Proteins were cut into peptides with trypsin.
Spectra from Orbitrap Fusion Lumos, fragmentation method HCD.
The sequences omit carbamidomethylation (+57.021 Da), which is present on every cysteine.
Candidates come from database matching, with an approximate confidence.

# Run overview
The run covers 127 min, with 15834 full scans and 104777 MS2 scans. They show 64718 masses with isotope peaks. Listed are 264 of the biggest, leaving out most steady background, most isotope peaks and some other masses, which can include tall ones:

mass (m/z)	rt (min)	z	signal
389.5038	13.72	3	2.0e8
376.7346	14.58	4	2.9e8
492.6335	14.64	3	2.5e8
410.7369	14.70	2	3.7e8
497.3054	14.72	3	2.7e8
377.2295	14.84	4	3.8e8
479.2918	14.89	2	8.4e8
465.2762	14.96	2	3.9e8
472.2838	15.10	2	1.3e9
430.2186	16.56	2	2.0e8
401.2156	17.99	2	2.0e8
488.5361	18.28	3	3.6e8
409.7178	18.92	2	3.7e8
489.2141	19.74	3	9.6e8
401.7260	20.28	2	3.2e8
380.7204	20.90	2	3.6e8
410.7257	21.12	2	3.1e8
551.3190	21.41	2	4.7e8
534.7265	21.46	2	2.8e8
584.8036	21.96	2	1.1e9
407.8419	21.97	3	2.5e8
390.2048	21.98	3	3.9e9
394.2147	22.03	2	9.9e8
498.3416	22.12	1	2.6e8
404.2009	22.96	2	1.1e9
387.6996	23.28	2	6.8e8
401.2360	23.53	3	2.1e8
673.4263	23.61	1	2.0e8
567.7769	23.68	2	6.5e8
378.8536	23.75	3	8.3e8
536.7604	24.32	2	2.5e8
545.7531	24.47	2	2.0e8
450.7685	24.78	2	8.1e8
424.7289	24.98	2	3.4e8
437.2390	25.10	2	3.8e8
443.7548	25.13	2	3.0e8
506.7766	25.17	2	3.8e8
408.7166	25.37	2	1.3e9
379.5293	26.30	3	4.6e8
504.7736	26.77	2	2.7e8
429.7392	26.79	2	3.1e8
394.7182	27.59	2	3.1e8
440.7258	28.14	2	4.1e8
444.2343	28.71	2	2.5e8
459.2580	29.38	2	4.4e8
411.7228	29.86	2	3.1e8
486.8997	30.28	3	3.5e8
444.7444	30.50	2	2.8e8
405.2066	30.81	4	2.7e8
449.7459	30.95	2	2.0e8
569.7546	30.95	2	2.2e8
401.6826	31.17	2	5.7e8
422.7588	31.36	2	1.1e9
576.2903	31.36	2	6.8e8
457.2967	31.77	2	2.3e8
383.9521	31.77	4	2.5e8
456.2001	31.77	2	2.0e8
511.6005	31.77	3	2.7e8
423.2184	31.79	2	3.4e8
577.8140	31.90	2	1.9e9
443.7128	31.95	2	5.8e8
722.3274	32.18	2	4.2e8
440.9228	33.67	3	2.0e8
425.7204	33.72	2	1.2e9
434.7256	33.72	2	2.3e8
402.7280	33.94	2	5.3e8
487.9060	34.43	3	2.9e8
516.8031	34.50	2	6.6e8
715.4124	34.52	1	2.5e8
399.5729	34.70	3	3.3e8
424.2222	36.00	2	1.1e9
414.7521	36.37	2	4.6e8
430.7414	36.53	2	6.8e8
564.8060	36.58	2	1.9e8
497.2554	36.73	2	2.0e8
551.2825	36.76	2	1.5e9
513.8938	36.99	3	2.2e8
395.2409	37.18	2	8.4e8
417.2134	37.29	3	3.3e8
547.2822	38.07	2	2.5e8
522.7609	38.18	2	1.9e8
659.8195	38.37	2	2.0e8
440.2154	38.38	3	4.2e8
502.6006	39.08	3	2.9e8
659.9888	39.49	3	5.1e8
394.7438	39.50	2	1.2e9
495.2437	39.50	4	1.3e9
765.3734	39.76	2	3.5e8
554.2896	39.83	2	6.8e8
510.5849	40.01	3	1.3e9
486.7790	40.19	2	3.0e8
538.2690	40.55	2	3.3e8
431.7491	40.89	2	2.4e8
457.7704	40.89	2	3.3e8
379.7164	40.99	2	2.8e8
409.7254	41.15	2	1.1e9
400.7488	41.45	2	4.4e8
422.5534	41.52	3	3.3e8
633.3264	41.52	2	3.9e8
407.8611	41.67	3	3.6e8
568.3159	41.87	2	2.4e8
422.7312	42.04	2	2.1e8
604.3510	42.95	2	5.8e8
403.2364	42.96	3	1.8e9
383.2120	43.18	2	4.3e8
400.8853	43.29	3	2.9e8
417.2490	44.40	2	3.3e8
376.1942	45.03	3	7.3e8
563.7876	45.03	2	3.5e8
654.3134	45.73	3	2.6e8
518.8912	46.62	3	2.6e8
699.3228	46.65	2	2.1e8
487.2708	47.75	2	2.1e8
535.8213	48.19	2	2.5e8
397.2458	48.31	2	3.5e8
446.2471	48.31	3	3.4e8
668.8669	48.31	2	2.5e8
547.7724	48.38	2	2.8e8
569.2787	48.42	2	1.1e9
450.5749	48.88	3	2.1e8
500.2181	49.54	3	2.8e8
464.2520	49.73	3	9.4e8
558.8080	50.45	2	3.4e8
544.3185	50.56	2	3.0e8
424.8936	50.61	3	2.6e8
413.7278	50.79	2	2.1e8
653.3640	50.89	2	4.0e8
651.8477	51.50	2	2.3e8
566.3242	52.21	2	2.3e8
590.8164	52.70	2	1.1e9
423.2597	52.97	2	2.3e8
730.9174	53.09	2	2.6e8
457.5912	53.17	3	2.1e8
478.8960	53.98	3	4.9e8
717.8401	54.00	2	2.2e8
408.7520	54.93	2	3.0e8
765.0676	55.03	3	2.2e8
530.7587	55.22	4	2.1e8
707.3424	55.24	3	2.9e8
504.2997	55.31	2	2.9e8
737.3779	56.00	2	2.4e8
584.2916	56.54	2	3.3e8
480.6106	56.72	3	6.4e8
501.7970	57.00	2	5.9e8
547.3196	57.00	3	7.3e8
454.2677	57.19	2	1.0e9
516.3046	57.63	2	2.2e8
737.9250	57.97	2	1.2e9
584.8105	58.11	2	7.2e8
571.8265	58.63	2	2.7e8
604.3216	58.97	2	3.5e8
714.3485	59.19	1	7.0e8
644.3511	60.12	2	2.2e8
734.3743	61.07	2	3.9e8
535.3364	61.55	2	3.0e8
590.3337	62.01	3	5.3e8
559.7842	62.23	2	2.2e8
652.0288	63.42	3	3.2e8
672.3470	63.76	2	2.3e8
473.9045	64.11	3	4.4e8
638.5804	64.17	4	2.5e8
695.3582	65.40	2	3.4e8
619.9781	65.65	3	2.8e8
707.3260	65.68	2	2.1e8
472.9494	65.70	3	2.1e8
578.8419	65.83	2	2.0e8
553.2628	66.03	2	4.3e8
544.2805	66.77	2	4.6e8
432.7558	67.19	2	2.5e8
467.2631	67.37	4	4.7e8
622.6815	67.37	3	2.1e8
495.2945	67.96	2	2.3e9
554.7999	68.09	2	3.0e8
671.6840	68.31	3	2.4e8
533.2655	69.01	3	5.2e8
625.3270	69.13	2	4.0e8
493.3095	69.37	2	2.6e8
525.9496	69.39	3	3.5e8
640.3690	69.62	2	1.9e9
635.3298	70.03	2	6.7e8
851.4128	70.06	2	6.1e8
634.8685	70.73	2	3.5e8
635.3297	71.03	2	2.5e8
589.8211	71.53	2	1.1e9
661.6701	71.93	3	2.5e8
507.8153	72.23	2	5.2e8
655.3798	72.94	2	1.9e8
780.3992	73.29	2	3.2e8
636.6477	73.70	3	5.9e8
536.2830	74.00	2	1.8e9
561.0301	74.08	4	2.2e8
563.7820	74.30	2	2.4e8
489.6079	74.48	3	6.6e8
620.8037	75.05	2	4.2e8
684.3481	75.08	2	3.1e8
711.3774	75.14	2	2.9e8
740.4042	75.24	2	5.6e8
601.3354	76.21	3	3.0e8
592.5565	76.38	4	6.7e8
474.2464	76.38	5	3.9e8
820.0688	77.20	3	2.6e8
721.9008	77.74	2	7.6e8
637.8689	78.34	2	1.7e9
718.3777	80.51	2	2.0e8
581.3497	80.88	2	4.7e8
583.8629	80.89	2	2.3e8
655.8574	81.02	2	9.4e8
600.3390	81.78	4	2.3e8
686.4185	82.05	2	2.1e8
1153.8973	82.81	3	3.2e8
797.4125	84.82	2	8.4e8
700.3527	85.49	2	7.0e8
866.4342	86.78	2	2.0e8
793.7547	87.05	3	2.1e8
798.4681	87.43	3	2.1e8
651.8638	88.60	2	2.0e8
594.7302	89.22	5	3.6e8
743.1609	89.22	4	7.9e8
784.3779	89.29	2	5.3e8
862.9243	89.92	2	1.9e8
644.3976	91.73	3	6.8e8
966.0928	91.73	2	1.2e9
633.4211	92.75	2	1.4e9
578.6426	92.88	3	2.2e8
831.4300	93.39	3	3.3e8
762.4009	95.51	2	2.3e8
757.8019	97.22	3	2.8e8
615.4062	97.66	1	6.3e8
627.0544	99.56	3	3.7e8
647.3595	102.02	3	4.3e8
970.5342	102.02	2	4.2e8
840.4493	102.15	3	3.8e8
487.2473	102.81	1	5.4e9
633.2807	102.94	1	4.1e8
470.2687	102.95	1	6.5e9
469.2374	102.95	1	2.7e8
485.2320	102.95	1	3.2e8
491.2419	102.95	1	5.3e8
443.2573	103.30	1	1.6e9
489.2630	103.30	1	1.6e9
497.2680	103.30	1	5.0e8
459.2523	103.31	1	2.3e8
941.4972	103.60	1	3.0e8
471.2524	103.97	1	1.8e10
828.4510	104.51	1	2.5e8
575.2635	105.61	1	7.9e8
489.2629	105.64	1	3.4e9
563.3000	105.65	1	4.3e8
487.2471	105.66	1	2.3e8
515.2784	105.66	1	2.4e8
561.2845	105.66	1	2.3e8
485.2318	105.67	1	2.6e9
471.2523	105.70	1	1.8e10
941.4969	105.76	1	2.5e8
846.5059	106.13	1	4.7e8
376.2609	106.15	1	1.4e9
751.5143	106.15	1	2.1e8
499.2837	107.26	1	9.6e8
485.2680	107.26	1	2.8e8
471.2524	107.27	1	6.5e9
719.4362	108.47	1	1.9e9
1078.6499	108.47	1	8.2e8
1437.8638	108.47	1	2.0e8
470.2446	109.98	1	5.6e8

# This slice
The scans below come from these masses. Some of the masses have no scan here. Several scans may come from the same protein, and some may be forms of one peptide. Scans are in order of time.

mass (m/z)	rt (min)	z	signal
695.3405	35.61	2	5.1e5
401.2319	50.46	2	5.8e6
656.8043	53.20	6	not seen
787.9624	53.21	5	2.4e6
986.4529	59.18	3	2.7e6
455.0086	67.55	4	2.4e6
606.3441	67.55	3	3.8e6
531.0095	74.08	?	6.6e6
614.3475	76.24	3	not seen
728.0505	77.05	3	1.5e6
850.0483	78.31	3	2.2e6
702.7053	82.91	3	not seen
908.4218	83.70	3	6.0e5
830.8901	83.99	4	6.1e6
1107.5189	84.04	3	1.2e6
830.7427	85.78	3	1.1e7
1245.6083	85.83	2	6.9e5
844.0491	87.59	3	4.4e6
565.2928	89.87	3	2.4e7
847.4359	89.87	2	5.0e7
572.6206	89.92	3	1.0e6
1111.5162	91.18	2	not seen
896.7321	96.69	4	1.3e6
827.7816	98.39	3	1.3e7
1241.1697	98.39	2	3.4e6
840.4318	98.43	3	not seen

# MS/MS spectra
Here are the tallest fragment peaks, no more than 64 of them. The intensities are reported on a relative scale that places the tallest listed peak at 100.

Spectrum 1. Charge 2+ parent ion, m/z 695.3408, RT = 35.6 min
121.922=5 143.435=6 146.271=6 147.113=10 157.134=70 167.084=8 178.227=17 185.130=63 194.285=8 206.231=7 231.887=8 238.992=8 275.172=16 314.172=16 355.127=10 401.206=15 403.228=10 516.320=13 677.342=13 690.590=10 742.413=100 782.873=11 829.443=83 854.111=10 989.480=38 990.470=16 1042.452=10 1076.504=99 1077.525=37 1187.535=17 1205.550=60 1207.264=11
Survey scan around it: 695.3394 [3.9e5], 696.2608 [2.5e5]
Identified fragments: 147.113 y1 +K | 275.172 y2 +Q | 403.228 y3 +Q | 516.320 y4 +L | 742.413 y6 +PE | 829.443 y7 +S | 989.480 y8 +C | 1076.504 y9 +S | 1205.550 y10 +E | 185.130 b2 +AL | 314.172 b3 +E | 401.206 b4 +S | 1187.535 y10-H2O | 157.134 a2
Possible identities:
* ALESCSPELQQK: 0.99

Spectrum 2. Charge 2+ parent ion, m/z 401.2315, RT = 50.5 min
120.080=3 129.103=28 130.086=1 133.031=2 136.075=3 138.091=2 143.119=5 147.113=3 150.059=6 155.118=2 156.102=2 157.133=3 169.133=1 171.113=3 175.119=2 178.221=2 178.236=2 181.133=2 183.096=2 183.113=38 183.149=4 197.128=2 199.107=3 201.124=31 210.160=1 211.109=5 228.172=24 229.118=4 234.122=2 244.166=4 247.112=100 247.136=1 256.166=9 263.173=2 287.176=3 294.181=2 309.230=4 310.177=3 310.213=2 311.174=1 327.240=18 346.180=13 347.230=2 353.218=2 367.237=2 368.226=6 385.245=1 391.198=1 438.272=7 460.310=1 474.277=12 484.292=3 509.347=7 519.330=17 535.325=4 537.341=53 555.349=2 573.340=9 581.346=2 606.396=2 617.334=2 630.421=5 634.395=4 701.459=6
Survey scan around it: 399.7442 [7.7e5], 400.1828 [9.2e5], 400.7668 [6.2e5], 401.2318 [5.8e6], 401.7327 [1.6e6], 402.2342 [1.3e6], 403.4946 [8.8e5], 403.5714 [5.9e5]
Identified fragments: 150.059 y1 +M | 247.112 y2 +P | 346.180 y3 +V | 474.277 y4 +K | 573.340 y5 +V | 287.176 y5(2+) | 229.118 b2 +EV | 555.349 b5 +VKV | 211.109 b2-H2O | 310.177 b3-H2O | 438.272 b4-H2O | 537.341 b5-H2O | 634.395 b6-H2O | 201.124 a2 | 169.133 internal VP-CO | 197.128 internal VP | 228.172 internal VK | 327.240 internal VVK
Possible identities:
* EVVKVPM: 0.98

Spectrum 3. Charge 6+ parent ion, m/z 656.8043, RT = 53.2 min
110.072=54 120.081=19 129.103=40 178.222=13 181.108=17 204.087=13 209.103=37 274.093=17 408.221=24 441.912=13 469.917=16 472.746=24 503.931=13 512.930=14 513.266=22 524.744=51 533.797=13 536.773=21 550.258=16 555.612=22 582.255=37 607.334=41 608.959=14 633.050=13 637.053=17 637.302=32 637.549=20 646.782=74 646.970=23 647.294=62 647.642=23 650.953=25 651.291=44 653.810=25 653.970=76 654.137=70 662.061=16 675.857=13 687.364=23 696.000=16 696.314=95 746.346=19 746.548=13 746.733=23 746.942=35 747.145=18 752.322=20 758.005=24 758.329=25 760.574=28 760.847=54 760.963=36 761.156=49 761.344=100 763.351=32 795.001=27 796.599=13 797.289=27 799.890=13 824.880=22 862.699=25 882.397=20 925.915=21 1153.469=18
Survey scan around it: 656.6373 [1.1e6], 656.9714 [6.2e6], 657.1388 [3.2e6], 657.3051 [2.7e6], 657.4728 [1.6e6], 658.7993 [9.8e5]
Identified fragments: 524.744 y8(2+) | 582.255 y9(2+) +D | 646.782 y10(2+) +E | 696.314 y11(2+) +V | 760.847 y12(2+) +E | 824.880 y13(2+) +K | 550.258 y13(3+) | 882.397 y14(2+) +D | 925.915 y15(2+) +S | 862.699 y21(3+) | 209.103 b2 +HA | 533.797 b9(2+) | 607.334 b10(2+) +F | 675.857 b11(2+) +H | 469.917 b12(3+) +G | 512.930 b13(3+) +E | 555.612 b14(3+) +Q | 608.959 b15(3+) +C | 646.970 b16(3+) +N | 696.000 b17(3+) +F | 763.351 b19(3+) +SD | 752.322 y12-NH3(2+) | 181.108 a2 | 653.810 precursor-H2O(6+) | 653.970 precursor-NH3(6+) | 110.072 immonium H | 120.081 immonium F | 513.266 b13(3+)+i | 654.137 precursor-NH3(6+)+i
Possible identities:
* HAYLIRPSQFHGEQCNFSDKEVEDCVSNRPCR: 0.99

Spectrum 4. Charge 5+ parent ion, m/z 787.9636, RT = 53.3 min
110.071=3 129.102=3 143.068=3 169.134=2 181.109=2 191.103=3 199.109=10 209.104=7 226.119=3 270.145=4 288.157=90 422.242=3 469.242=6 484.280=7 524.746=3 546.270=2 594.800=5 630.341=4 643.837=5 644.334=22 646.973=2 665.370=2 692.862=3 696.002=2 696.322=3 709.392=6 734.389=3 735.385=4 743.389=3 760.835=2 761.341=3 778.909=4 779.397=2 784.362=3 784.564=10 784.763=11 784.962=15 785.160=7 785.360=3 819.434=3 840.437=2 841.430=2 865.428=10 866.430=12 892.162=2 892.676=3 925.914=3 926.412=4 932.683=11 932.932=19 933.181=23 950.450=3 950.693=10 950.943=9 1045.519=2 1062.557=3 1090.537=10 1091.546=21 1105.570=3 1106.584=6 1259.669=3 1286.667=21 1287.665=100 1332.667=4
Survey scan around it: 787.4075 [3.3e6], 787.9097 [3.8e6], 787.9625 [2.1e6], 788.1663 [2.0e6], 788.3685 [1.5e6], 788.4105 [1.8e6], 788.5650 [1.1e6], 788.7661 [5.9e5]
Same neutral mass as scan 3, in a different charge state and at about the same time. Recurring here: scan 3's b2, b16(3+), b17(3+), y8(2+), y11(2+), y12(2+) and y15(2+).
Identified fragments: 524.746 y8(2+) | 696.322 y11(2+) +VED | 760.835 y12(2+) +E | 925.914 y15(2+) +SDK | 209.104 b2 +HA | 646.973 b16(3+) | 696.002 b17(3+) +F | 181.109 a2 | 784.362 precursor-H2O(5+) | 784.564 precursor-NH3(5+) | 110.071 immonium H | 761.341 y12(2+)+i | 784.763 precursor-NH3(5+)+i | 784.962 precursor-NH3(5+)+2i | 785.160 precursor-NH3(5+)+3i | 926.412 y15(2+)+i
Possible identities:
* HAYLIRPSQFHGEQCNFSDKEVEDCVSNRPCR: 0.60
Further peaks fit a co-eluting peptide: GGKPEPPAMPQPVPTA, 2+, precursor 787.41. Ions: 191.103 y2 | 288.157 y3 | 469.242 b5 | 484.280 y5 | 709.392 y7 | 734.389 b8 | 840.437 y8 | 865.428 b9 | 1090.537 b11 | 1105.570 y11 | 1286.667 b13

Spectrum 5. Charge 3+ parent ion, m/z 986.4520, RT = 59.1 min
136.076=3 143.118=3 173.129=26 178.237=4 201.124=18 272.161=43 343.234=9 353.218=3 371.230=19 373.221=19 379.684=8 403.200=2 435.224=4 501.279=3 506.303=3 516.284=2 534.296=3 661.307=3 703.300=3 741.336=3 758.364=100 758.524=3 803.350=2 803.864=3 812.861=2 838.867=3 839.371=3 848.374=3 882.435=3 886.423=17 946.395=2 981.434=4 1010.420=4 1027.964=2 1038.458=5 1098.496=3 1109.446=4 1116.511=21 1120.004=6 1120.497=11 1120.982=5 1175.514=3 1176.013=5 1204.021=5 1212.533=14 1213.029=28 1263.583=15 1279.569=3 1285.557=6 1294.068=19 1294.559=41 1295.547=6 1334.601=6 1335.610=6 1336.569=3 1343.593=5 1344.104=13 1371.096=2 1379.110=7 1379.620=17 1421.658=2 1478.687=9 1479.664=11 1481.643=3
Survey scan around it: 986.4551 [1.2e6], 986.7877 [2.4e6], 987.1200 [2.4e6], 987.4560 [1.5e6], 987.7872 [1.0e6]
Identified fragments: 373.221 y3 +PTR | 501.279 y4 +Q | 661.307 y5 +C | 758.364 y6 +P | 379.684 y6(2+) | 886.423 y7 +Q | 1116.511 y9 +ET | 1263.583 y10 +F | 1334.601 y11 +A | 1421.658 y12 +S | 1478.687 y13 +G | 981.434 y17(2+) | 1038.458 y19(2+) +GG | 1120.004 y20(2+) +Y | 1212.533 y22(2+) +GQ | 1294.068 y23(2+) +Y | 1343.593 y24(2+) +V | 1379.110 y25(2+) +A | 201.124 b2 +SI | 272.161 b3 +A | 371.230 b4 +V | 534.296 b5 +Y | 882.435 b8 +GQY | 1479.664 b14 | 741.336 y6-NH3 | 1098.496 y9-H2O | 1175.514 y21-NH3(2+) | 1204.021 y22-NH3(2+) | 1285.557 y23-NH3(2+) | 353.218 b4-H2O | 516.284 b5-H2O | 803.350 b16-H2O(2+) | 803.864 b16-NH3(2+) | 838.867 b17-H2O(2+) | 839.371 b17-NH3(2+) | 1027.964 b20-NH3(2+) | 173.129 a2 | 343.234 a4 | 506.303 a5 | 136.076 immonium Y | 1120.497 y20(2+)+i | 1176.013 y21-NH3(2+)+i | 1213.029 y22(2+)+i | 1294.559 y23(2+)+i | 1335.610 y11+i | 1344.104 y24(2+)+i | 1379.620 y25(2+)+i
Possible identities:
* SIAVYGQYGGHSCVGSAFETQPCQPTR: 0.99

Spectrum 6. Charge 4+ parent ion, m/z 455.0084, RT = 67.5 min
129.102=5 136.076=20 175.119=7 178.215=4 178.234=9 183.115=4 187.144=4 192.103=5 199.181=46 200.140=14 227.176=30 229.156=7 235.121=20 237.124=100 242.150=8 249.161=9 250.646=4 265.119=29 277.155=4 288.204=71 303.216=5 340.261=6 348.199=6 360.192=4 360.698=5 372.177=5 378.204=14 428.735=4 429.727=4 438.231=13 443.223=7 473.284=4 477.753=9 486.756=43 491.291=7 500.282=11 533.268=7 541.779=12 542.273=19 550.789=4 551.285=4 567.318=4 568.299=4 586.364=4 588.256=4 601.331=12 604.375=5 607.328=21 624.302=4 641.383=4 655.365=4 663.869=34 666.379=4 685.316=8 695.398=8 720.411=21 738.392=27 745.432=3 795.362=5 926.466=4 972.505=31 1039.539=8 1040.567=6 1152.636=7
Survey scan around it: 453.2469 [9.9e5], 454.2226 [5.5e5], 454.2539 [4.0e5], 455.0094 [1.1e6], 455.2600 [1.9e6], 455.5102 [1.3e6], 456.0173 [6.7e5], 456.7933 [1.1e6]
Identified fragments: 175.119 y1 +R | 288.204 y2 +L | 500.282 y4 +PD | 250.646 y4(2+) | 601.331 y5 +T | 738.392 y6 +H | 438.231 y7(2+) +H | 972.505 y8 +P | 486.756 y8(2+) | 550.789 y9(2+) +Q | 607.328 y10(2+) +I | 663.869 y11(2+) +L | 720.411 y12(2+) +L | 265.119 b2 +TY | 378.204 b3 +L | 491.291 b4 +L | 604.375 b5 +L | 360.698 y6-H2O(2+) | 477.753 y8-H2O(2+) | 541.779 y9-H2O(2+) | 542.273 y9-NH3(2+) | 655.365 y11-NH3(2+) | 360.192 b3-H2O | 586.364 b5-H2O | 237.124 a2 | 199.181 internal LL-CO | 227.176 internal LL | 235.121 internal PH | 242.150 internal IQ | 249.161 internal YL-CO | 277.155 internal YL | 340.261 internal LLL | 372.177 internal PHH | 136.076 immonium Y
Possible identities:
* TYLLLIQPHHTPDLR: 0.99

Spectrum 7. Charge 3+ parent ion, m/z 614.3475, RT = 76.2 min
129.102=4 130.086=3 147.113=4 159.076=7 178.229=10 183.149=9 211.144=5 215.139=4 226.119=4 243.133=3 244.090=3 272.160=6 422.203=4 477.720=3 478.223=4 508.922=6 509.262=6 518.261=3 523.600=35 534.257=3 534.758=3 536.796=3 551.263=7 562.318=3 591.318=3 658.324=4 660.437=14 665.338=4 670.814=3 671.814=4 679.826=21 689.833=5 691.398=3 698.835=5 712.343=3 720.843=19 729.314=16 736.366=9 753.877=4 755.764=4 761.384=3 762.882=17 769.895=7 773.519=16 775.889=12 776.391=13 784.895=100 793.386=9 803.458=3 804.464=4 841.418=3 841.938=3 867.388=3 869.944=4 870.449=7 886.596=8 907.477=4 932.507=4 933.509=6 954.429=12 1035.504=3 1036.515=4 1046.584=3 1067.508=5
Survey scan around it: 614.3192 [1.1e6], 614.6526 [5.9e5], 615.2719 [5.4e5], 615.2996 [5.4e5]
Identified fragments: 147.113 y1 +K | 660.437 y6 | 773.519 y7 +L | 886.596 y8 +L | 244.090 b2 +DQ | 729.314 b6 | 954.429 b8 +PQ | 477.720 b8(2+) | 1067.508 b9 +L | 534.257 b9(2+) | 129.102 y1-H2O | 130.086 y1-NH3 | 478.223 b8(2+)+i | 534.758 b9(2+)+i
Possible identities:
* DQAREEPQLLSTVILK via the M+1 peak: 0.90

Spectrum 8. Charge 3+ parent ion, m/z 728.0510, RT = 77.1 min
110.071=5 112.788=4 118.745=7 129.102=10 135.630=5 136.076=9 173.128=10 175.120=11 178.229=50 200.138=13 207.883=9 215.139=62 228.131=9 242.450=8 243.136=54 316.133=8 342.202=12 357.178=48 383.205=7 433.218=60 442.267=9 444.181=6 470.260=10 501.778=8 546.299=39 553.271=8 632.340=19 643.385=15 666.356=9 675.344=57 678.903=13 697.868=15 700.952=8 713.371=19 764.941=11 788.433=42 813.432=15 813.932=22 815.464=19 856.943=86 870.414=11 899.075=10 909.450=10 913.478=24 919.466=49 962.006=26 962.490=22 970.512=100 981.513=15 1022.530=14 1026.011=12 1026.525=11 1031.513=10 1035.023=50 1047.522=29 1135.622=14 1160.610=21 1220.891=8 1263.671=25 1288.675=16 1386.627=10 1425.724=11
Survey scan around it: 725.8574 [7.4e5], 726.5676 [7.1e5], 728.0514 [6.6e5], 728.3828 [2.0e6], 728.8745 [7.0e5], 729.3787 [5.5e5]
Identified fragments: 175.120 y1 +R | 433.218 y4 +GSN | 546.299 y5 +L | 675.344 y6 +E | 788.433 y7 +L | 919.466 y8 +M | 1047.522 y9 +Q | 1160.610 y10 +L | 1288.675 y11 +Q | 1425.724 y12 +H | 713.371 y12(2+) | 813.432 y14(2+) +SL | 856.943 y15(2+) +S | 913.478 y16(2+) +I | 970.512 y17(2+) +N | 1035.023 y18(2+) +E | 243.136 b2 +IE | 357.178 b3 +N | 470.260 b4 +I | 1022.530 b9 | 1135.622 b10 +L | 1263.671 b11 +Q | 632.340 b11(2+) | 697.868 b12(2+) +M | 962.006 y17-NH3(2+) | 1026.011 y18-H2O(2+) | 1026.525 y18-NH3(2+) | 215.139 a2 | 442.267 a4 | 110.071 immonium H | 813.932 y14(2+)+i
Possible identities:
* IENISSLHQLQMLELGSNR: 0.99

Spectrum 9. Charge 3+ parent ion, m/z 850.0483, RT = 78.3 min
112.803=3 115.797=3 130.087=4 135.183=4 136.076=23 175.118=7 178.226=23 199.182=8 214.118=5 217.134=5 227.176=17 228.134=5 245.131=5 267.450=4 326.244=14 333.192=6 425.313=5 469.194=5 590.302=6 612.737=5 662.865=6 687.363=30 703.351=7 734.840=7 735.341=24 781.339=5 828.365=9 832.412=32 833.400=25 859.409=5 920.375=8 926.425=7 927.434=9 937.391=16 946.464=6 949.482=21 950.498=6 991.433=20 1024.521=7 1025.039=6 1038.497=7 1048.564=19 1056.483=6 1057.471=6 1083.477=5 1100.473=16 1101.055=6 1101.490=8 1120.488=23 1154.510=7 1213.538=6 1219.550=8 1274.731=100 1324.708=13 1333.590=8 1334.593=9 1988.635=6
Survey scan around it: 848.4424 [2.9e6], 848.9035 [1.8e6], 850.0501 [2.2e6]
Identified fragments: 333.192 y2 +WK | 828.365 y6 | 991.433 y7 +Y | 1120.488 y8 +E | 1219.550 y9 +V | 1333.590 y10 +N | 937.391 b9 | 1213.538 b11 +YL | 130.087 y1-NH3 | 927.434 y7-CH4SO | 1056.483 y8-CH4SO | 920.375 b9-NH3 | 136.076 immonium Y | 1334.593 y10+i
Possible identities:
* YPTDTGSNTYLNVEYAM(ox)NYWK via the M+2 peak: 0.90

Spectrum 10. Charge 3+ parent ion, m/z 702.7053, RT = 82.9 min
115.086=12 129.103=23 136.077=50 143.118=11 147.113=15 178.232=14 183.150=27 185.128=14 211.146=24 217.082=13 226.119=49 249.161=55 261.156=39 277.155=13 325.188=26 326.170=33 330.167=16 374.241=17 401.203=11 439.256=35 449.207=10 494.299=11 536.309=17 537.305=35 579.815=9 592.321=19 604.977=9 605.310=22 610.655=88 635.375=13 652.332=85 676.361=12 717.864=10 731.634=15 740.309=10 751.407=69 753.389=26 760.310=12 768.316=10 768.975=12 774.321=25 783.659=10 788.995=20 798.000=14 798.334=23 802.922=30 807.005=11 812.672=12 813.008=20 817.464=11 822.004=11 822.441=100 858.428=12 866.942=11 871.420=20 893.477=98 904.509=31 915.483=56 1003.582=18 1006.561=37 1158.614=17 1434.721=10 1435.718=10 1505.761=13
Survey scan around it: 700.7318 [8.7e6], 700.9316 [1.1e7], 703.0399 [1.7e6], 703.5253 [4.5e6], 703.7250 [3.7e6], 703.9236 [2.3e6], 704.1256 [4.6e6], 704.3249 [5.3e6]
Identified fragments: 147.113 y1 +K | 494.299 y4 +TFV | 1158.614 y10 | 579.815 y10(2+) | 1434.721 y12 +FE | 717.864 y12(2+) | 1505.761 y13 +A | 753.389 y13(2+) | 802.922 y14(2+) +V | 866.942 y15(2+) +Q | 915.483 y16(2+) +P | 610.655 y16(3+) | 277.155 b2 +IY | 129.103 y1-H2O | 858.428 y15-NH3(2+) | 249.161 a2 | 325.188 internal PQV | 136.077 immonium Y | 1435.718 y12+i
Possible identities:
* IYPQVAFEGEELHVTFVK: 0.90

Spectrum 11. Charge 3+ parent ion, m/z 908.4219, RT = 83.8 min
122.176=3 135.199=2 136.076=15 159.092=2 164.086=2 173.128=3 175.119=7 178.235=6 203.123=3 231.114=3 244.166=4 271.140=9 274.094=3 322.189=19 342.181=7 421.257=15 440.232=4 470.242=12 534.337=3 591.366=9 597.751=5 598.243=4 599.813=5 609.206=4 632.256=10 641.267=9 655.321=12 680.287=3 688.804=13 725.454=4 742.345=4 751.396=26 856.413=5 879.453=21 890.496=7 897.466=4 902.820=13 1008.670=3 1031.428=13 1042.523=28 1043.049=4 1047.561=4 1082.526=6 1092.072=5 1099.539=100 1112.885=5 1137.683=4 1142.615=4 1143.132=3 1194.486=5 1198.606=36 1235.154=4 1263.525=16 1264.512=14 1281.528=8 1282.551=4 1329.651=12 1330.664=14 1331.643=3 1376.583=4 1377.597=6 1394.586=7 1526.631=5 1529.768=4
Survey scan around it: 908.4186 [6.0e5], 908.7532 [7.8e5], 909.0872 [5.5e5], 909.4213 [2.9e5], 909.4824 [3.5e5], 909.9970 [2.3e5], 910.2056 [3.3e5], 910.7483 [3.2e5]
Identified fragments: 175.119 y1 +R | 322.189 y2 +F | 421.257 y3 +V | 534.337 y4 +L | 591.366 y5 +G | 751.396 y6 +C | 879.453 y7 +Q | 440.232 y7(2+) | 1042.523 y8 +Y | 1099.539 y9 +G | 1198.606 y10 +V | 599.813 y10(2+) | 1329.651 y11 +M | 1529.768 y13 +SL | 271.140 b3 +AAQ | 342.181 b4 +A | 470.242 b5 +Q | 655.321 b7 +GQ | 742.345 b8 +S | 1031.428 b10 +CE | 1194.486 b11 +Y | 1281.528 b12 +S | 1394.586 b13 +L | 1082.526 y9-NH3 | 1263.525 b12-H2O | 1264.512 b12-NH3 | 1376.583 b13-H2O | 1377.597 b13-NH3 | 136.076 immonium Y | 1330.664 y11+i
Possible identities:
* AAQAQGQSCEYSLMVGYQCGLVFR: 0.99

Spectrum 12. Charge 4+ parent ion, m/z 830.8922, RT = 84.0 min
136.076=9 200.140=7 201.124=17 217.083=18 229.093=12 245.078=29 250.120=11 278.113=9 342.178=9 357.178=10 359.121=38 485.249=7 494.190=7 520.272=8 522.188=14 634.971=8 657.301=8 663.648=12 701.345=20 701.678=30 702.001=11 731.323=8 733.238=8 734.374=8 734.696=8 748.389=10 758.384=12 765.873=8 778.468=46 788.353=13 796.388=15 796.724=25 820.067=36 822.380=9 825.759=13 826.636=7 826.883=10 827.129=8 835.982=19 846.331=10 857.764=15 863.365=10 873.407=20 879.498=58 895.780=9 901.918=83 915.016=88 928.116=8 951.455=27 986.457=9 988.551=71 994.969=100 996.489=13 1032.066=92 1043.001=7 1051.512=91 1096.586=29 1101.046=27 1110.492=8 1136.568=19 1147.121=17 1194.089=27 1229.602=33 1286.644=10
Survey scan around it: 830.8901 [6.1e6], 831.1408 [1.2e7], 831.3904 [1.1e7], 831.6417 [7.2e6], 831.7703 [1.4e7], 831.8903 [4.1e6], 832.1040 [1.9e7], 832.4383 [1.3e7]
Identified fragments: 485.249 y3 +YFR | 657.301 y5 +GD | 1110.492 y10 | 731.323 y13(2+) +HDV | 788.353 y14(2+) +N | 873.407 y16(2+) +GI | 901.918 y17(2+) +G | 951.455 y18(2+) +V | 994.969 y19(2+) +S | 663.648 y19(3+) | 1051.512 y20(2+) +I | 701.345 y20(3+) | 1101.046 y21(2+) +V | 734.374 y21(3+) | 1136.568 y22(2+) +A | 1194.089 y23(2+) +D | 796.388 y23(3+) | 1229.602 y24(2+) +A | 820.067 y24(3+) | 857.764 y25(3+) +L | 895.780 y26(3+) +N | 245.078 b2 +DE | 359.121 b3 +N | 522.188 b4 +Y | 863.365 b7 +NNL | 986.457 y19-NH3(2+) | 1043.001 y20-NH3(2+) | 733.238 b6-NH3 | 846.331 b7-NH3 | 217.083 a2 | 494.190 a4 | 826.636 precursor-NH3(4+) | 201.124 internal IS | 229.093 internal NN | 250.120 internal NY-CO | 278.113 internal NY | 342.178 internal NNL | 357.178 internal ADAV | 136.076 immonium Y | 701.678 y20(3+)+i | 796.724 y23(3+)+i | 826.883 precursor-NH3(4+)+i | 827.129 precursor-NH3(4+)+2i
Possible identities:
* DENYNNLADAVISVGGINHDVTSGAHGDYFR: 0.99

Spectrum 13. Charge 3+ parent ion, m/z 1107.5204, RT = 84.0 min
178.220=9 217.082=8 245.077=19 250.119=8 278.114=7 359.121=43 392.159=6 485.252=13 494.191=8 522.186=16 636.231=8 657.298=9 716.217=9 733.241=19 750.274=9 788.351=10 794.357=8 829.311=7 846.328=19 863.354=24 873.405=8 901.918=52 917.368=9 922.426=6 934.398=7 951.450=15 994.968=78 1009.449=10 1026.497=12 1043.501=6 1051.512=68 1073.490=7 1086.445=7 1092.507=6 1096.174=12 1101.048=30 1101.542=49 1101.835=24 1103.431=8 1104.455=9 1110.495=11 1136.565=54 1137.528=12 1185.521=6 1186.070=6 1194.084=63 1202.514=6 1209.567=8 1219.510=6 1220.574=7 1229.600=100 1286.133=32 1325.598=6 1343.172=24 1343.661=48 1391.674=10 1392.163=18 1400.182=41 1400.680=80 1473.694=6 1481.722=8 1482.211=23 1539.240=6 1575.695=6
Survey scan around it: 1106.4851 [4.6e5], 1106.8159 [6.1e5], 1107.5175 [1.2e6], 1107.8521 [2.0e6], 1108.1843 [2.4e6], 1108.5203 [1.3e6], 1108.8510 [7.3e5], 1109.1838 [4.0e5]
The same neutral mass as scan 12, in a different charge state and at about the same time. The peaks in common include scan 12's y17(2+), y18(2+), y19(2+), y20(2+), y21(2+), y22(2+), y23(2+) and y24(2+).
Identified fragments: 485.252 y3 +YFR | 657.298 y5 +GD | 794.357 y6 +H | 922.426 y8 +GA | 1009.449 y9 +S | 1110.495 y10 +T | 1209.567 y11 +V | 1575.695 y14 +NHD | 788.351 y14(2+) | 873.405 y16(2+) +GI | 901.918 y17(2+) +G | 951.450 y18(2+) +V | 994.968 y19(2+) +S | 1051.512 y20(2+) +I | 1101.048 y21(2+) +V | 1136.565 y22(2+) +A | 1194.084 y23(2+) +D | 1229.600 y24(2+) +A | 1286.133 y25(2+) +L | 1343.172 y26(2+) +N | 1400.182 y27(2+) +N | 1481.722 y28(2+) +Y | 245.077 b2 +DE | 359.121 b3 +N | 522.186 b4 +Y | 636.231 b5 +N | 750.274 b6 +N | 863.354 b7 +L | 934.398 b8 +A | 1219.510 b11 +DAV | 1092.507 y10-H2O | 1220.574 y24-H2O(2+) | 1391.674 y27-NH3(2+) | 733.241 b6-NH3 | 846.328 b7-NH3 | 917.368 b8-NH3 | 1103.431 b10-NH3 | 1202.514 b11-NH3 | 217.082 a2 | 494.191 a4 | 1101.835 precursor-NH3(3+) | 250.119 internal NY-CO | 278.114 internal NY | 392.159 internal NYN | 1101.542 y21(2+)+i | 1400.680 y27(2+)+i | 1482.211 y28(2+)+i
Possible identities:
* DENYNNLADAVISVGGINHDVTSGAHGDYFR: 0.99

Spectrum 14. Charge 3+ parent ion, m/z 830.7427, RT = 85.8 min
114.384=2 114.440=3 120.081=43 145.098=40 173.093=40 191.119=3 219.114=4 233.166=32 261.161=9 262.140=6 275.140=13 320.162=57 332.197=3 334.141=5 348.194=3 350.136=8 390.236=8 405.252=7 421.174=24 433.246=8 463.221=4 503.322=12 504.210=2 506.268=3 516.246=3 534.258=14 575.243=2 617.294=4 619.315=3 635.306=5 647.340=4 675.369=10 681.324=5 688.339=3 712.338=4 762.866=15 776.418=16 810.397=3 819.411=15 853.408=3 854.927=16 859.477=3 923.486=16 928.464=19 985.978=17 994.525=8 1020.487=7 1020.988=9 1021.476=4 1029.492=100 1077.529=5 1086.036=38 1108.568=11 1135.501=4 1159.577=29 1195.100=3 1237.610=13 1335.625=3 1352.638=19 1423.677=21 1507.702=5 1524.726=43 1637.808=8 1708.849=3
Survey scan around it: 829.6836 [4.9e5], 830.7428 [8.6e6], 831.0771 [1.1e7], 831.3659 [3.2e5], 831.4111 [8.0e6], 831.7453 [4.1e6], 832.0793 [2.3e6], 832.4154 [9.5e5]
Identified fragments: 262.140 y2 +DK | 390.236 y3 +K | 503.322 y4 +I | 675.369 y6 +GD | 776.418 y7 +T | 923.486 y8 +F | 994.525 y9 +A | 1108.568 y10 +N | 1237.610 y11 +E | 619.315 y11(2+) | 1352.638 y12 +D | 1423.677 y13 +A | 712.338 y13(2+) | 1524.726 y14 +T | 762.866 y14(2+) | 1637.808 y15 +I | 819.411 y15(2+) | 1708.849 y16 +A | 854.927 y16(2+) | 928.464 y17(2+) +F | 985.978 y18(2+) +D | 1029.492 y19(2+) +S | 1086.036 y20(2+) +I | 1159.577 y21(2+) +F | 173.093 b2 +TA | 320.162 b3 +F | 433.246 b4 +I | 635.306 b6 +SD | 853.408 b8 +FA | 1507.702 y14-NH3 | 810.397 y15-H2O(2+) | 1020.487 y19-H2O(2+) | 1077.529 y20-NH3(2+) | 617.294 b6-H2O | 145.098 a2 | 405.252 a4 | 191.119 internal AF-CO | 219.114 internal AF | 233.166 internal FI-CO | 261.161 internal FI | 332.197 internal AFI | 334.141 internal DFA | 348.194 internal FIS | 350.136 internal SDF | 421.174 internal SDFA | 463.221 internal FISD | 120.081 immonium F | 1020.988 y19-H2O(2+)+i
Possible identities:
* TAFISDFAITADENAFTGDIKDK: 0.99

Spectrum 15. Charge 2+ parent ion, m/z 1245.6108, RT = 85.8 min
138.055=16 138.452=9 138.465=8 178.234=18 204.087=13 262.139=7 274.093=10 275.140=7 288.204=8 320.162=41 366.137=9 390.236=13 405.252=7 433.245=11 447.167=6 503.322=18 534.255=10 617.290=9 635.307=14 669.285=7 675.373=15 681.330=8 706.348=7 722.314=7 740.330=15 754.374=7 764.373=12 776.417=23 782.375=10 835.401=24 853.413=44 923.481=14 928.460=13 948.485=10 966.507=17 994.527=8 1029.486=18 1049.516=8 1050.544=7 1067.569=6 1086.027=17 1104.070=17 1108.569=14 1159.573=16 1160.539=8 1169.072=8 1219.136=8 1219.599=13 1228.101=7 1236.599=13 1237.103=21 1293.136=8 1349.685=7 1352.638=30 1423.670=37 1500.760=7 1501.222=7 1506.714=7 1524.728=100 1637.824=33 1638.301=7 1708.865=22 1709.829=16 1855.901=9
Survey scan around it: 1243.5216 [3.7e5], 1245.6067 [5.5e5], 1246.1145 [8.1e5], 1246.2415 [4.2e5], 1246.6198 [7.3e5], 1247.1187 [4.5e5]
Same neutral mass as scan 14, in a different charge state and at about the same time. Recurring here: that scan's y13, y14, y15, y16, y17(2+), y19(2+), y20(2+) and y21(2+).
Identified fragments: 262.139 y2 +DK | 390.236 y3 +K | 503.322 y4 +I | 675.373 y6 +GD | 776.417 y7 +T | 923.481 y8 +F | 994.527 y9 +A | 1108.569 y10 +N | 1352.638 y12 +DE | 1423.670 y13 +A | 1524.728 y14 +T | 1637.824 y15 +I | 1708.865 y16 +A | 1855.901 y17 +F | 928.460 y17(2+) | 1029.486 y19(2+) +SD | 1086.027 y20(2+) +I | 1159.573 y21(2+) +F | 320.162 b3 +TAF | 433.245 b4 +I | 635.307 b6 +SD | 782.375 b7 +F | 853.413 b8 +A | 966.507 b9 +I | 1219.599 y11-H2O | 1506.714 y14-H2O | 617.290 b6-H2O | 764.373 b7-H2O | 835.401 b8-H2O | 948.485 b9-H2O | 1049.516 b10-H2O | 405.252 a4 | 1236.599 precursor-H2O(2+) | 1237.103 precursor-NH3(2+)
Possible identities:
* TAFISDFAITADENAFTGDIKDK: 0.99

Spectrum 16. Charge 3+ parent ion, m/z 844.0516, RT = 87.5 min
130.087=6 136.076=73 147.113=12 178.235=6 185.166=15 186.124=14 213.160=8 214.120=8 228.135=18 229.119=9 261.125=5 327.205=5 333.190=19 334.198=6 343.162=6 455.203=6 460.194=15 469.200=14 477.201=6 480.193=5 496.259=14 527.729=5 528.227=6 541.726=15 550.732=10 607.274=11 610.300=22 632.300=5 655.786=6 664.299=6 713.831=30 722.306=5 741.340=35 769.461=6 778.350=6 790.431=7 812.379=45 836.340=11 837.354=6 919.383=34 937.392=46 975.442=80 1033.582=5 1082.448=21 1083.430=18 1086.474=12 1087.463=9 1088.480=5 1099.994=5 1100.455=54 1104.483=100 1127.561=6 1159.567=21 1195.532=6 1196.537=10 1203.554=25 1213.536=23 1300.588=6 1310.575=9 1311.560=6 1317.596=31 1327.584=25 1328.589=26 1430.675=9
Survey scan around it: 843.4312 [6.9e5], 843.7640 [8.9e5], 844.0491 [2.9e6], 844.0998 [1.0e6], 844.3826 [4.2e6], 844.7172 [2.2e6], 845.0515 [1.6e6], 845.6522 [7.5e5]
Identified fragments: 147.113 y1 +K | 333.190 y2 +W | 496.259 y3 +Y | 610.300 y4 +N | 741.340 y5 +M | 812.379 y6 +A | 975.442 y7 +Y | 1104.483 y8 +E | 1203.554 y9 +V | 1317.596 y10 +N | 1430.675 y11 +L | 261.125 b2 +YP | 477.201 b4 +TD | 722.306 b7 +TGS | 836.340 b8 +N | 937.392 b9 +T | 1100.455 b10 +Y | 1213.536 b11 +L | 1327.584 b12 +N | 130.087 y1-NH3 | 1086.474 y8-H2O | 1087.463 y8-NH3 | 919.383 b9-H2O | 1082.448 b10-H2O | 1083.430 b10-NH3 | 1195.532 b11-H2O | 186.124 internal NV-CO | 214.120 internal NV | 228.135 internal LN | 229.119 internal VE | 327.205 internal LNV | 343.162 internal NVE | 480.193 internal YAMN | 136.076 immonium Y | 1328.589 b12+i
Possible identities:
* YPTDTGSNTYLNVEYAMNYWK: 0.65
* PYTDTGSNTYLNVEYAMNYWK: 0.30
Two adjacent residues could be the other way round.

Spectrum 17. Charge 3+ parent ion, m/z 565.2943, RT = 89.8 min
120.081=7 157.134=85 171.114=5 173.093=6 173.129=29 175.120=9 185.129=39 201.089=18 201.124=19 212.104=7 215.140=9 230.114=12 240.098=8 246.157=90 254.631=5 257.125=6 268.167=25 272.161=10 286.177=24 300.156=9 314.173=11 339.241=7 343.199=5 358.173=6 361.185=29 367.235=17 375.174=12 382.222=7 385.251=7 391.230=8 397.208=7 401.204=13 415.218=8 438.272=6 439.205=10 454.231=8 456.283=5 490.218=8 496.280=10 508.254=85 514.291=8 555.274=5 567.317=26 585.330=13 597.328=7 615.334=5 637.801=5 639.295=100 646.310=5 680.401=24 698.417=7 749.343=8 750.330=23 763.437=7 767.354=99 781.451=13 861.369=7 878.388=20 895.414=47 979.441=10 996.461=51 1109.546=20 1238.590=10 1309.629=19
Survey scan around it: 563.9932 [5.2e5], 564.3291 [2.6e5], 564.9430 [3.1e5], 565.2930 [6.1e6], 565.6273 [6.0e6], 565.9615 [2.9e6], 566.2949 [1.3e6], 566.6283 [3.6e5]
Identified fragments: 175.120 y1 +R | 246.157 y2 +A | 361.185 y3 +D | 508.254 y4 +F | 254.631 y4(2+) | 639.295 y5 +M | 767.354 y6 +Q | 895.414 y7 +Q | 996.461 y8 +T | 1109.546 y9 +L | 555.274 y9(2+) | 1238.590 y10 +E | 1309.629 y11 +A | 185.129 b2 +AL | 286.177 b3 +T | 385.251 b4 +V | 456.283 b5 +A | 585.330 b6 +E | 698.417 b7 +L | 749.343 y6-H2O | 750.330 y6-NH3 | 375.174 y6-H2O(2+) | 878.388 y7-NH3 | 439.205 y7-H2O(2+) | 979.441 y8-NH3 | 490.218 y8-NH3(2+) | 646.310 y11-H2O(2+) | 268.167 b3-H2O | 367.235 b4-H2O | 438.272 b5-H2O | 567.317 b6-H2O | 680.401 b7-H2O | 781.451 b8-H2O | 157.134 a2 | 171.114 internal VA | 173.093 internal AE-CO | 173.129 internal TV-CO | 201.089 internal AE | 201.124 internal TV | 212.104 internal TQ-H2O | 215.140 internal LT | 230.114 internal TQ | 257.125 internal QQ | 272.161 internal TVA | 300.156 internal VAE | 314.173 internal AEL | 343.199 internal LTQ | 358.173 internal TQQ | 401.204 internal TVAE | 415.218 internal AELT | 120.081 immonium F
Possible identities:
* ALTVAELTQQMFDAR: 0.99

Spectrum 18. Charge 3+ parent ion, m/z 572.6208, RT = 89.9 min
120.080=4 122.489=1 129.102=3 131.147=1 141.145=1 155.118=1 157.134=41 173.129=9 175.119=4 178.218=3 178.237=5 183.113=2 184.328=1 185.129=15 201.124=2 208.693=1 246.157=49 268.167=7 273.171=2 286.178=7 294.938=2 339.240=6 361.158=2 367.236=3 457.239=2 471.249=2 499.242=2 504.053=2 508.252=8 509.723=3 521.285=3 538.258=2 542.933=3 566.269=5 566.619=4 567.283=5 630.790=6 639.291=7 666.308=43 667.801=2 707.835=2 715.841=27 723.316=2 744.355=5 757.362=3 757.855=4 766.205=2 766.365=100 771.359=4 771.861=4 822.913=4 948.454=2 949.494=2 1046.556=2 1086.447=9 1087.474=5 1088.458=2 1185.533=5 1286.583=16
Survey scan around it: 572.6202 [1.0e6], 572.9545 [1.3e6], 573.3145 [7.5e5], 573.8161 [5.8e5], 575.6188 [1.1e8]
Identified fragments: no ion series assigned
Possible identities: unknown

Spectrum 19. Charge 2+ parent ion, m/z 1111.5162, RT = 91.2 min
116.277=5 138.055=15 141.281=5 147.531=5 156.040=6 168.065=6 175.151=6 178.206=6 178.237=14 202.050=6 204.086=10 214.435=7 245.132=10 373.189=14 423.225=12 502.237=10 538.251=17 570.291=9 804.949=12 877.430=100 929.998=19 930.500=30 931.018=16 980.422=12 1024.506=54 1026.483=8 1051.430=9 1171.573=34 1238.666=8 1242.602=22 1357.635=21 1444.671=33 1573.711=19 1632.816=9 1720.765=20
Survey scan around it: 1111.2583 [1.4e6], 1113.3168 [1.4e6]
Identified fragments: 423.225 y3 +FEK | 538.251 y4 +D | 877.430 y7 +PEI | 1024.506 y8 +F | 1171.573 y9 +F | 1242.602 y10 +A | 1357.635 y11 +D | 1444.671 y12 +S | 1573.711 y13 +E | 1720.765 y14 +F | 245.132 b2 +IM | 373.189 b3 +Q | 502.237 b4 +E | 980.422 b8 | 1051.430 b9 +A
Possible identities:
* IMQEFESDAFFPEIDFEK: 0.90

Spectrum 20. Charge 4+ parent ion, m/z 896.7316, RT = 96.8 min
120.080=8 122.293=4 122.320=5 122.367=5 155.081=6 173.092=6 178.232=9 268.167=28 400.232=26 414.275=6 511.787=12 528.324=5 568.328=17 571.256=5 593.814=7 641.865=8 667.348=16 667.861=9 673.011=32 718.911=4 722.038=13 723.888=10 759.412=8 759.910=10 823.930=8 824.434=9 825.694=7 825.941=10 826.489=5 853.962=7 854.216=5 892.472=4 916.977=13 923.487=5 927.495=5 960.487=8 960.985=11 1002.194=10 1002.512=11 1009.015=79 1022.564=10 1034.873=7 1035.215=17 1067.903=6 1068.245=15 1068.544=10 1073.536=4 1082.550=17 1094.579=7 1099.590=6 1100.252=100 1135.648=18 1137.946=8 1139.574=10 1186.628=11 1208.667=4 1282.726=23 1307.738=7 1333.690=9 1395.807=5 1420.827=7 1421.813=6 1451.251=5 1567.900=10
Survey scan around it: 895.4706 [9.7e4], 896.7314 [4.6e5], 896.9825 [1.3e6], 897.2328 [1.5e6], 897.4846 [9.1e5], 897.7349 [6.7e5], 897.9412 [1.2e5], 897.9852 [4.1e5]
Identified fragments: 400.232 y4 | 528.324 y5 +K | 826.489 y8 +GQL | 1099.590 y11 +GSE | 1186.628 y12 +S | 593.814 y12(2+) | 1333.690 y13 +F | 667.348 y13(2+) | 723.888 y14(2+) +L | 759.412 y15(2+) +A | 823.930 y16(2+) +E | 916.977 y17(2+) +W | 960.487 y18(2+) +S | 1009.015 y19(2+) +P | 673.011 y19(3+) | 1082.550 y20(2+) +F | 722.038 y20(3+) | 1034.873 y28(3+) | 1067.903 y29(3+) +V | 1100.252 y30(3+) +P | 1137.946 y31(3+) +L | 173.092 b2 +AT | 1208.667 b11 | 1307.738 b12 +V | 1420.827 b13 +L | 1567.900 b14 +F | 1094.579 b30(3+) | 1073.536 y20-H2O(2+) | 155.081 b2-H2O | 268.167 b3-H2O | 892.472 precursor-NH3(4+) | 571.256 internal PSWEA | 120.080 immonium F | 759.910 y15(2+)+i | 824.434 y16(2+)+i | 960.985 y18(2+)+i | 1035.215 y28(3+)+i | 1068.245 y29(3+)+i
Possible identities:
* ATLPVVNLRDEVLFPSWEALFSGSEGQLKPGAR: 0.99

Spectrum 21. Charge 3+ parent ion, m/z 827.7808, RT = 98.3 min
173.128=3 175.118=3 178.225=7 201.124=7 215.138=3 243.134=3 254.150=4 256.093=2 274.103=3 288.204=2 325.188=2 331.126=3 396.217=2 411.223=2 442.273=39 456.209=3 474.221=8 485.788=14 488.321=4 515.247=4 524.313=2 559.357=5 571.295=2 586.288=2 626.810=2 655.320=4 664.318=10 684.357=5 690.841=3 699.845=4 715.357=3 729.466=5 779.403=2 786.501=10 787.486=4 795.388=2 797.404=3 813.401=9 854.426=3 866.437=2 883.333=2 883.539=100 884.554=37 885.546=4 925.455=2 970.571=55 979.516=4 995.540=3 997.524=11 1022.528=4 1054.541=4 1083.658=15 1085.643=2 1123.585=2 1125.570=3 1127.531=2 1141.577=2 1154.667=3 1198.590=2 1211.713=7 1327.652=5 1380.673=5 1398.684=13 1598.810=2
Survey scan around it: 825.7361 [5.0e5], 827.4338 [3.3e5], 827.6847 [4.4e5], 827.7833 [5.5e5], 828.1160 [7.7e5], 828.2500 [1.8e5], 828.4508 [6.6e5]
Identified fragments: 175.118 y1 +R | 288.204 y2 +L | 488.321 y4 +SL | 559.357 y5 +A | 729.466 y7 +GL | 883.539 y9 +PG | 442.273 y9(2+) | 970.571 y10 +S | 485.788 y10(2+) | 1083.658 y11 +L | 1211.713 y13 +GA | 201.124 b2 +VT | 474.221 b5 +ASD | 684.357 b7 +PL | 813.401 b8 +E | 997.524 b10 +AL | 1054.541 b11 +G | 1141.577 b12 +S | 1327.652 b14 +EG | 1398.684 b15 +A | 254.150 b3-H2O | 456.209 b5-H2O | 795.388 b8-H2O | 979.516 b10-H2O | 1380.673 b15-H2O | 173.128 a2 | 215.138 internal LE-CO | 243.134 internal LE | 256.093 internal ASD-H2O | 274.103 internal ASD | 325.188 internal PGGL | 331.126 internal GSEG | 411.223 internal PLEA | 524.313 internal PLEAL
Possible identities:
* VTASDPLEALGSEGALSPGGLASLLR: 0.99

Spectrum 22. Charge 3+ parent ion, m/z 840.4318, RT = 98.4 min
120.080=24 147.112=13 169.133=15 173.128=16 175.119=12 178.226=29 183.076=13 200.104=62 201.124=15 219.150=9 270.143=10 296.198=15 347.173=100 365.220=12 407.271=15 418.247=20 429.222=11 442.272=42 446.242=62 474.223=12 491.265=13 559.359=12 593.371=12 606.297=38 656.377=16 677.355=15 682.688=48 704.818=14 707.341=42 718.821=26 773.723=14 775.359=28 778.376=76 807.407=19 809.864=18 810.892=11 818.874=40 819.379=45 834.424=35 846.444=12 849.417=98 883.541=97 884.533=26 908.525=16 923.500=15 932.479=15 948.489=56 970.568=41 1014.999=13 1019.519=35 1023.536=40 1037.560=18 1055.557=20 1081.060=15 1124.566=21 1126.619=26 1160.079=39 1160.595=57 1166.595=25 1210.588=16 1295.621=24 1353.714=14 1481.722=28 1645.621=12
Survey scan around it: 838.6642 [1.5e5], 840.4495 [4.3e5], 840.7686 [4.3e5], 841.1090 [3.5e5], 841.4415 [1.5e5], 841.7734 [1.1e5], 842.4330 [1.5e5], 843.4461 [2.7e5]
Identified fragments: 175.119 y1 +R | 559.359 y5 | 883.541 y9 | 442.272 y9(2+) | 970.568 y10 +S | 1023.536 y21(2+) | 1081.060 y22(2+) +D | 1124.566 y23(2+) +S | 1160.079 y24(2+) +A | 773.723 y24(3+) | 1210.588 y25(2+) +T | 807.407 y25(3+) | 201.124 b2 +VT | 474.223 b5 +ASD | 173.128 a2 | 834.424 precursor-H2O(3+)
Possible identities:
* VTASDPLEALGSEGALSPGGLASLLR plus a potassium ion in place of a proton (+37.956 Da), site not determined: 0.40

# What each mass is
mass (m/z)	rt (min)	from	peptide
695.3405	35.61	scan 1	ALESCSPELQQK
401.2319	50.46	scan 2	EVVKVPM
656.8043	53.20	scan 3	HAYLIRPSQFHGEQCNFSDKEVEDCVSNRPCR
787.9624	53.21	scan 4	HAYLIRPSQFHGEQCNFSDKEVEDCVSNRPCR (uncertain)
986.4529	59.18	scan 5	SIAVYGQYGGHSCVGSAFETQPCQPTR
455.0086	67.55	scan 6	TYLLLIQPHHTPDLR
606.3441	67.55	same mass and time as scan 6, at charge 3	TYLLLIQPHHTPDLR
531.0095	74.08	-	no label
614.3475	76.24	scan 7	DQAREEPQLLSTVILK via the M+1 peak
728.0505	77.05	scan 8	IENISSLHQLQMLELGSNR
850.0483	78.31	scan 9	YPTDTGSNTYLNVEYAM(ox)NYWK via the M+2 peak
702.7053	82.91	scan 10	IYPQVAFEGEELHVTFVK
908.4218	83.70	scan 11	AAQAQGQSCEYSLMVGYQCGLVFR
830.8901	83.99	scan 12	DENYNNLADAVISVGGINHDVTSGAHGDYFR
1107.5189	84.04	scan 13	DENYNNLADAVISVGGINHDVTSGAHGDYFR
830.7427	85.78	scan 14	TAFISDFAITADENAFTGDIKDK
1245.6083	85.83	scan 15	TAFISDFAITADENAFTGDIKDK
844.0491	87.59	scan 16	YPTDTGSNTYLNVEYAMNYWK (uncertain)
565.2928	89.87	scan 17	ALTVAELTQQMFDAR
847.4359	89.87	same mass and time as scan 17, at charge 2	ALTVAELTQQMFDAR
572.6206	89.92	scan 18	no label
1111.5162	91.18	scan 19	IMQEFESDAFFPEIDFEK
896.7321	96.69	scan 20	ATLPVVNLRDEVLFPSWEALFSGSEGQLKPGAR
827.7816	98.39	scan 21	VTASDPLEALGSEGALSPGGLASLLR
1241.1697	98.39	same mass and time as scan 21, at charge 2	VTASDPLEALGSEGALSPGGLASLLR
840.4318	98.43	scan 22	VTASDPLEALGSEGALSPGGLASLLR + a potassium ion in place of a proton (+37.956 Da) (site open) (only a guess)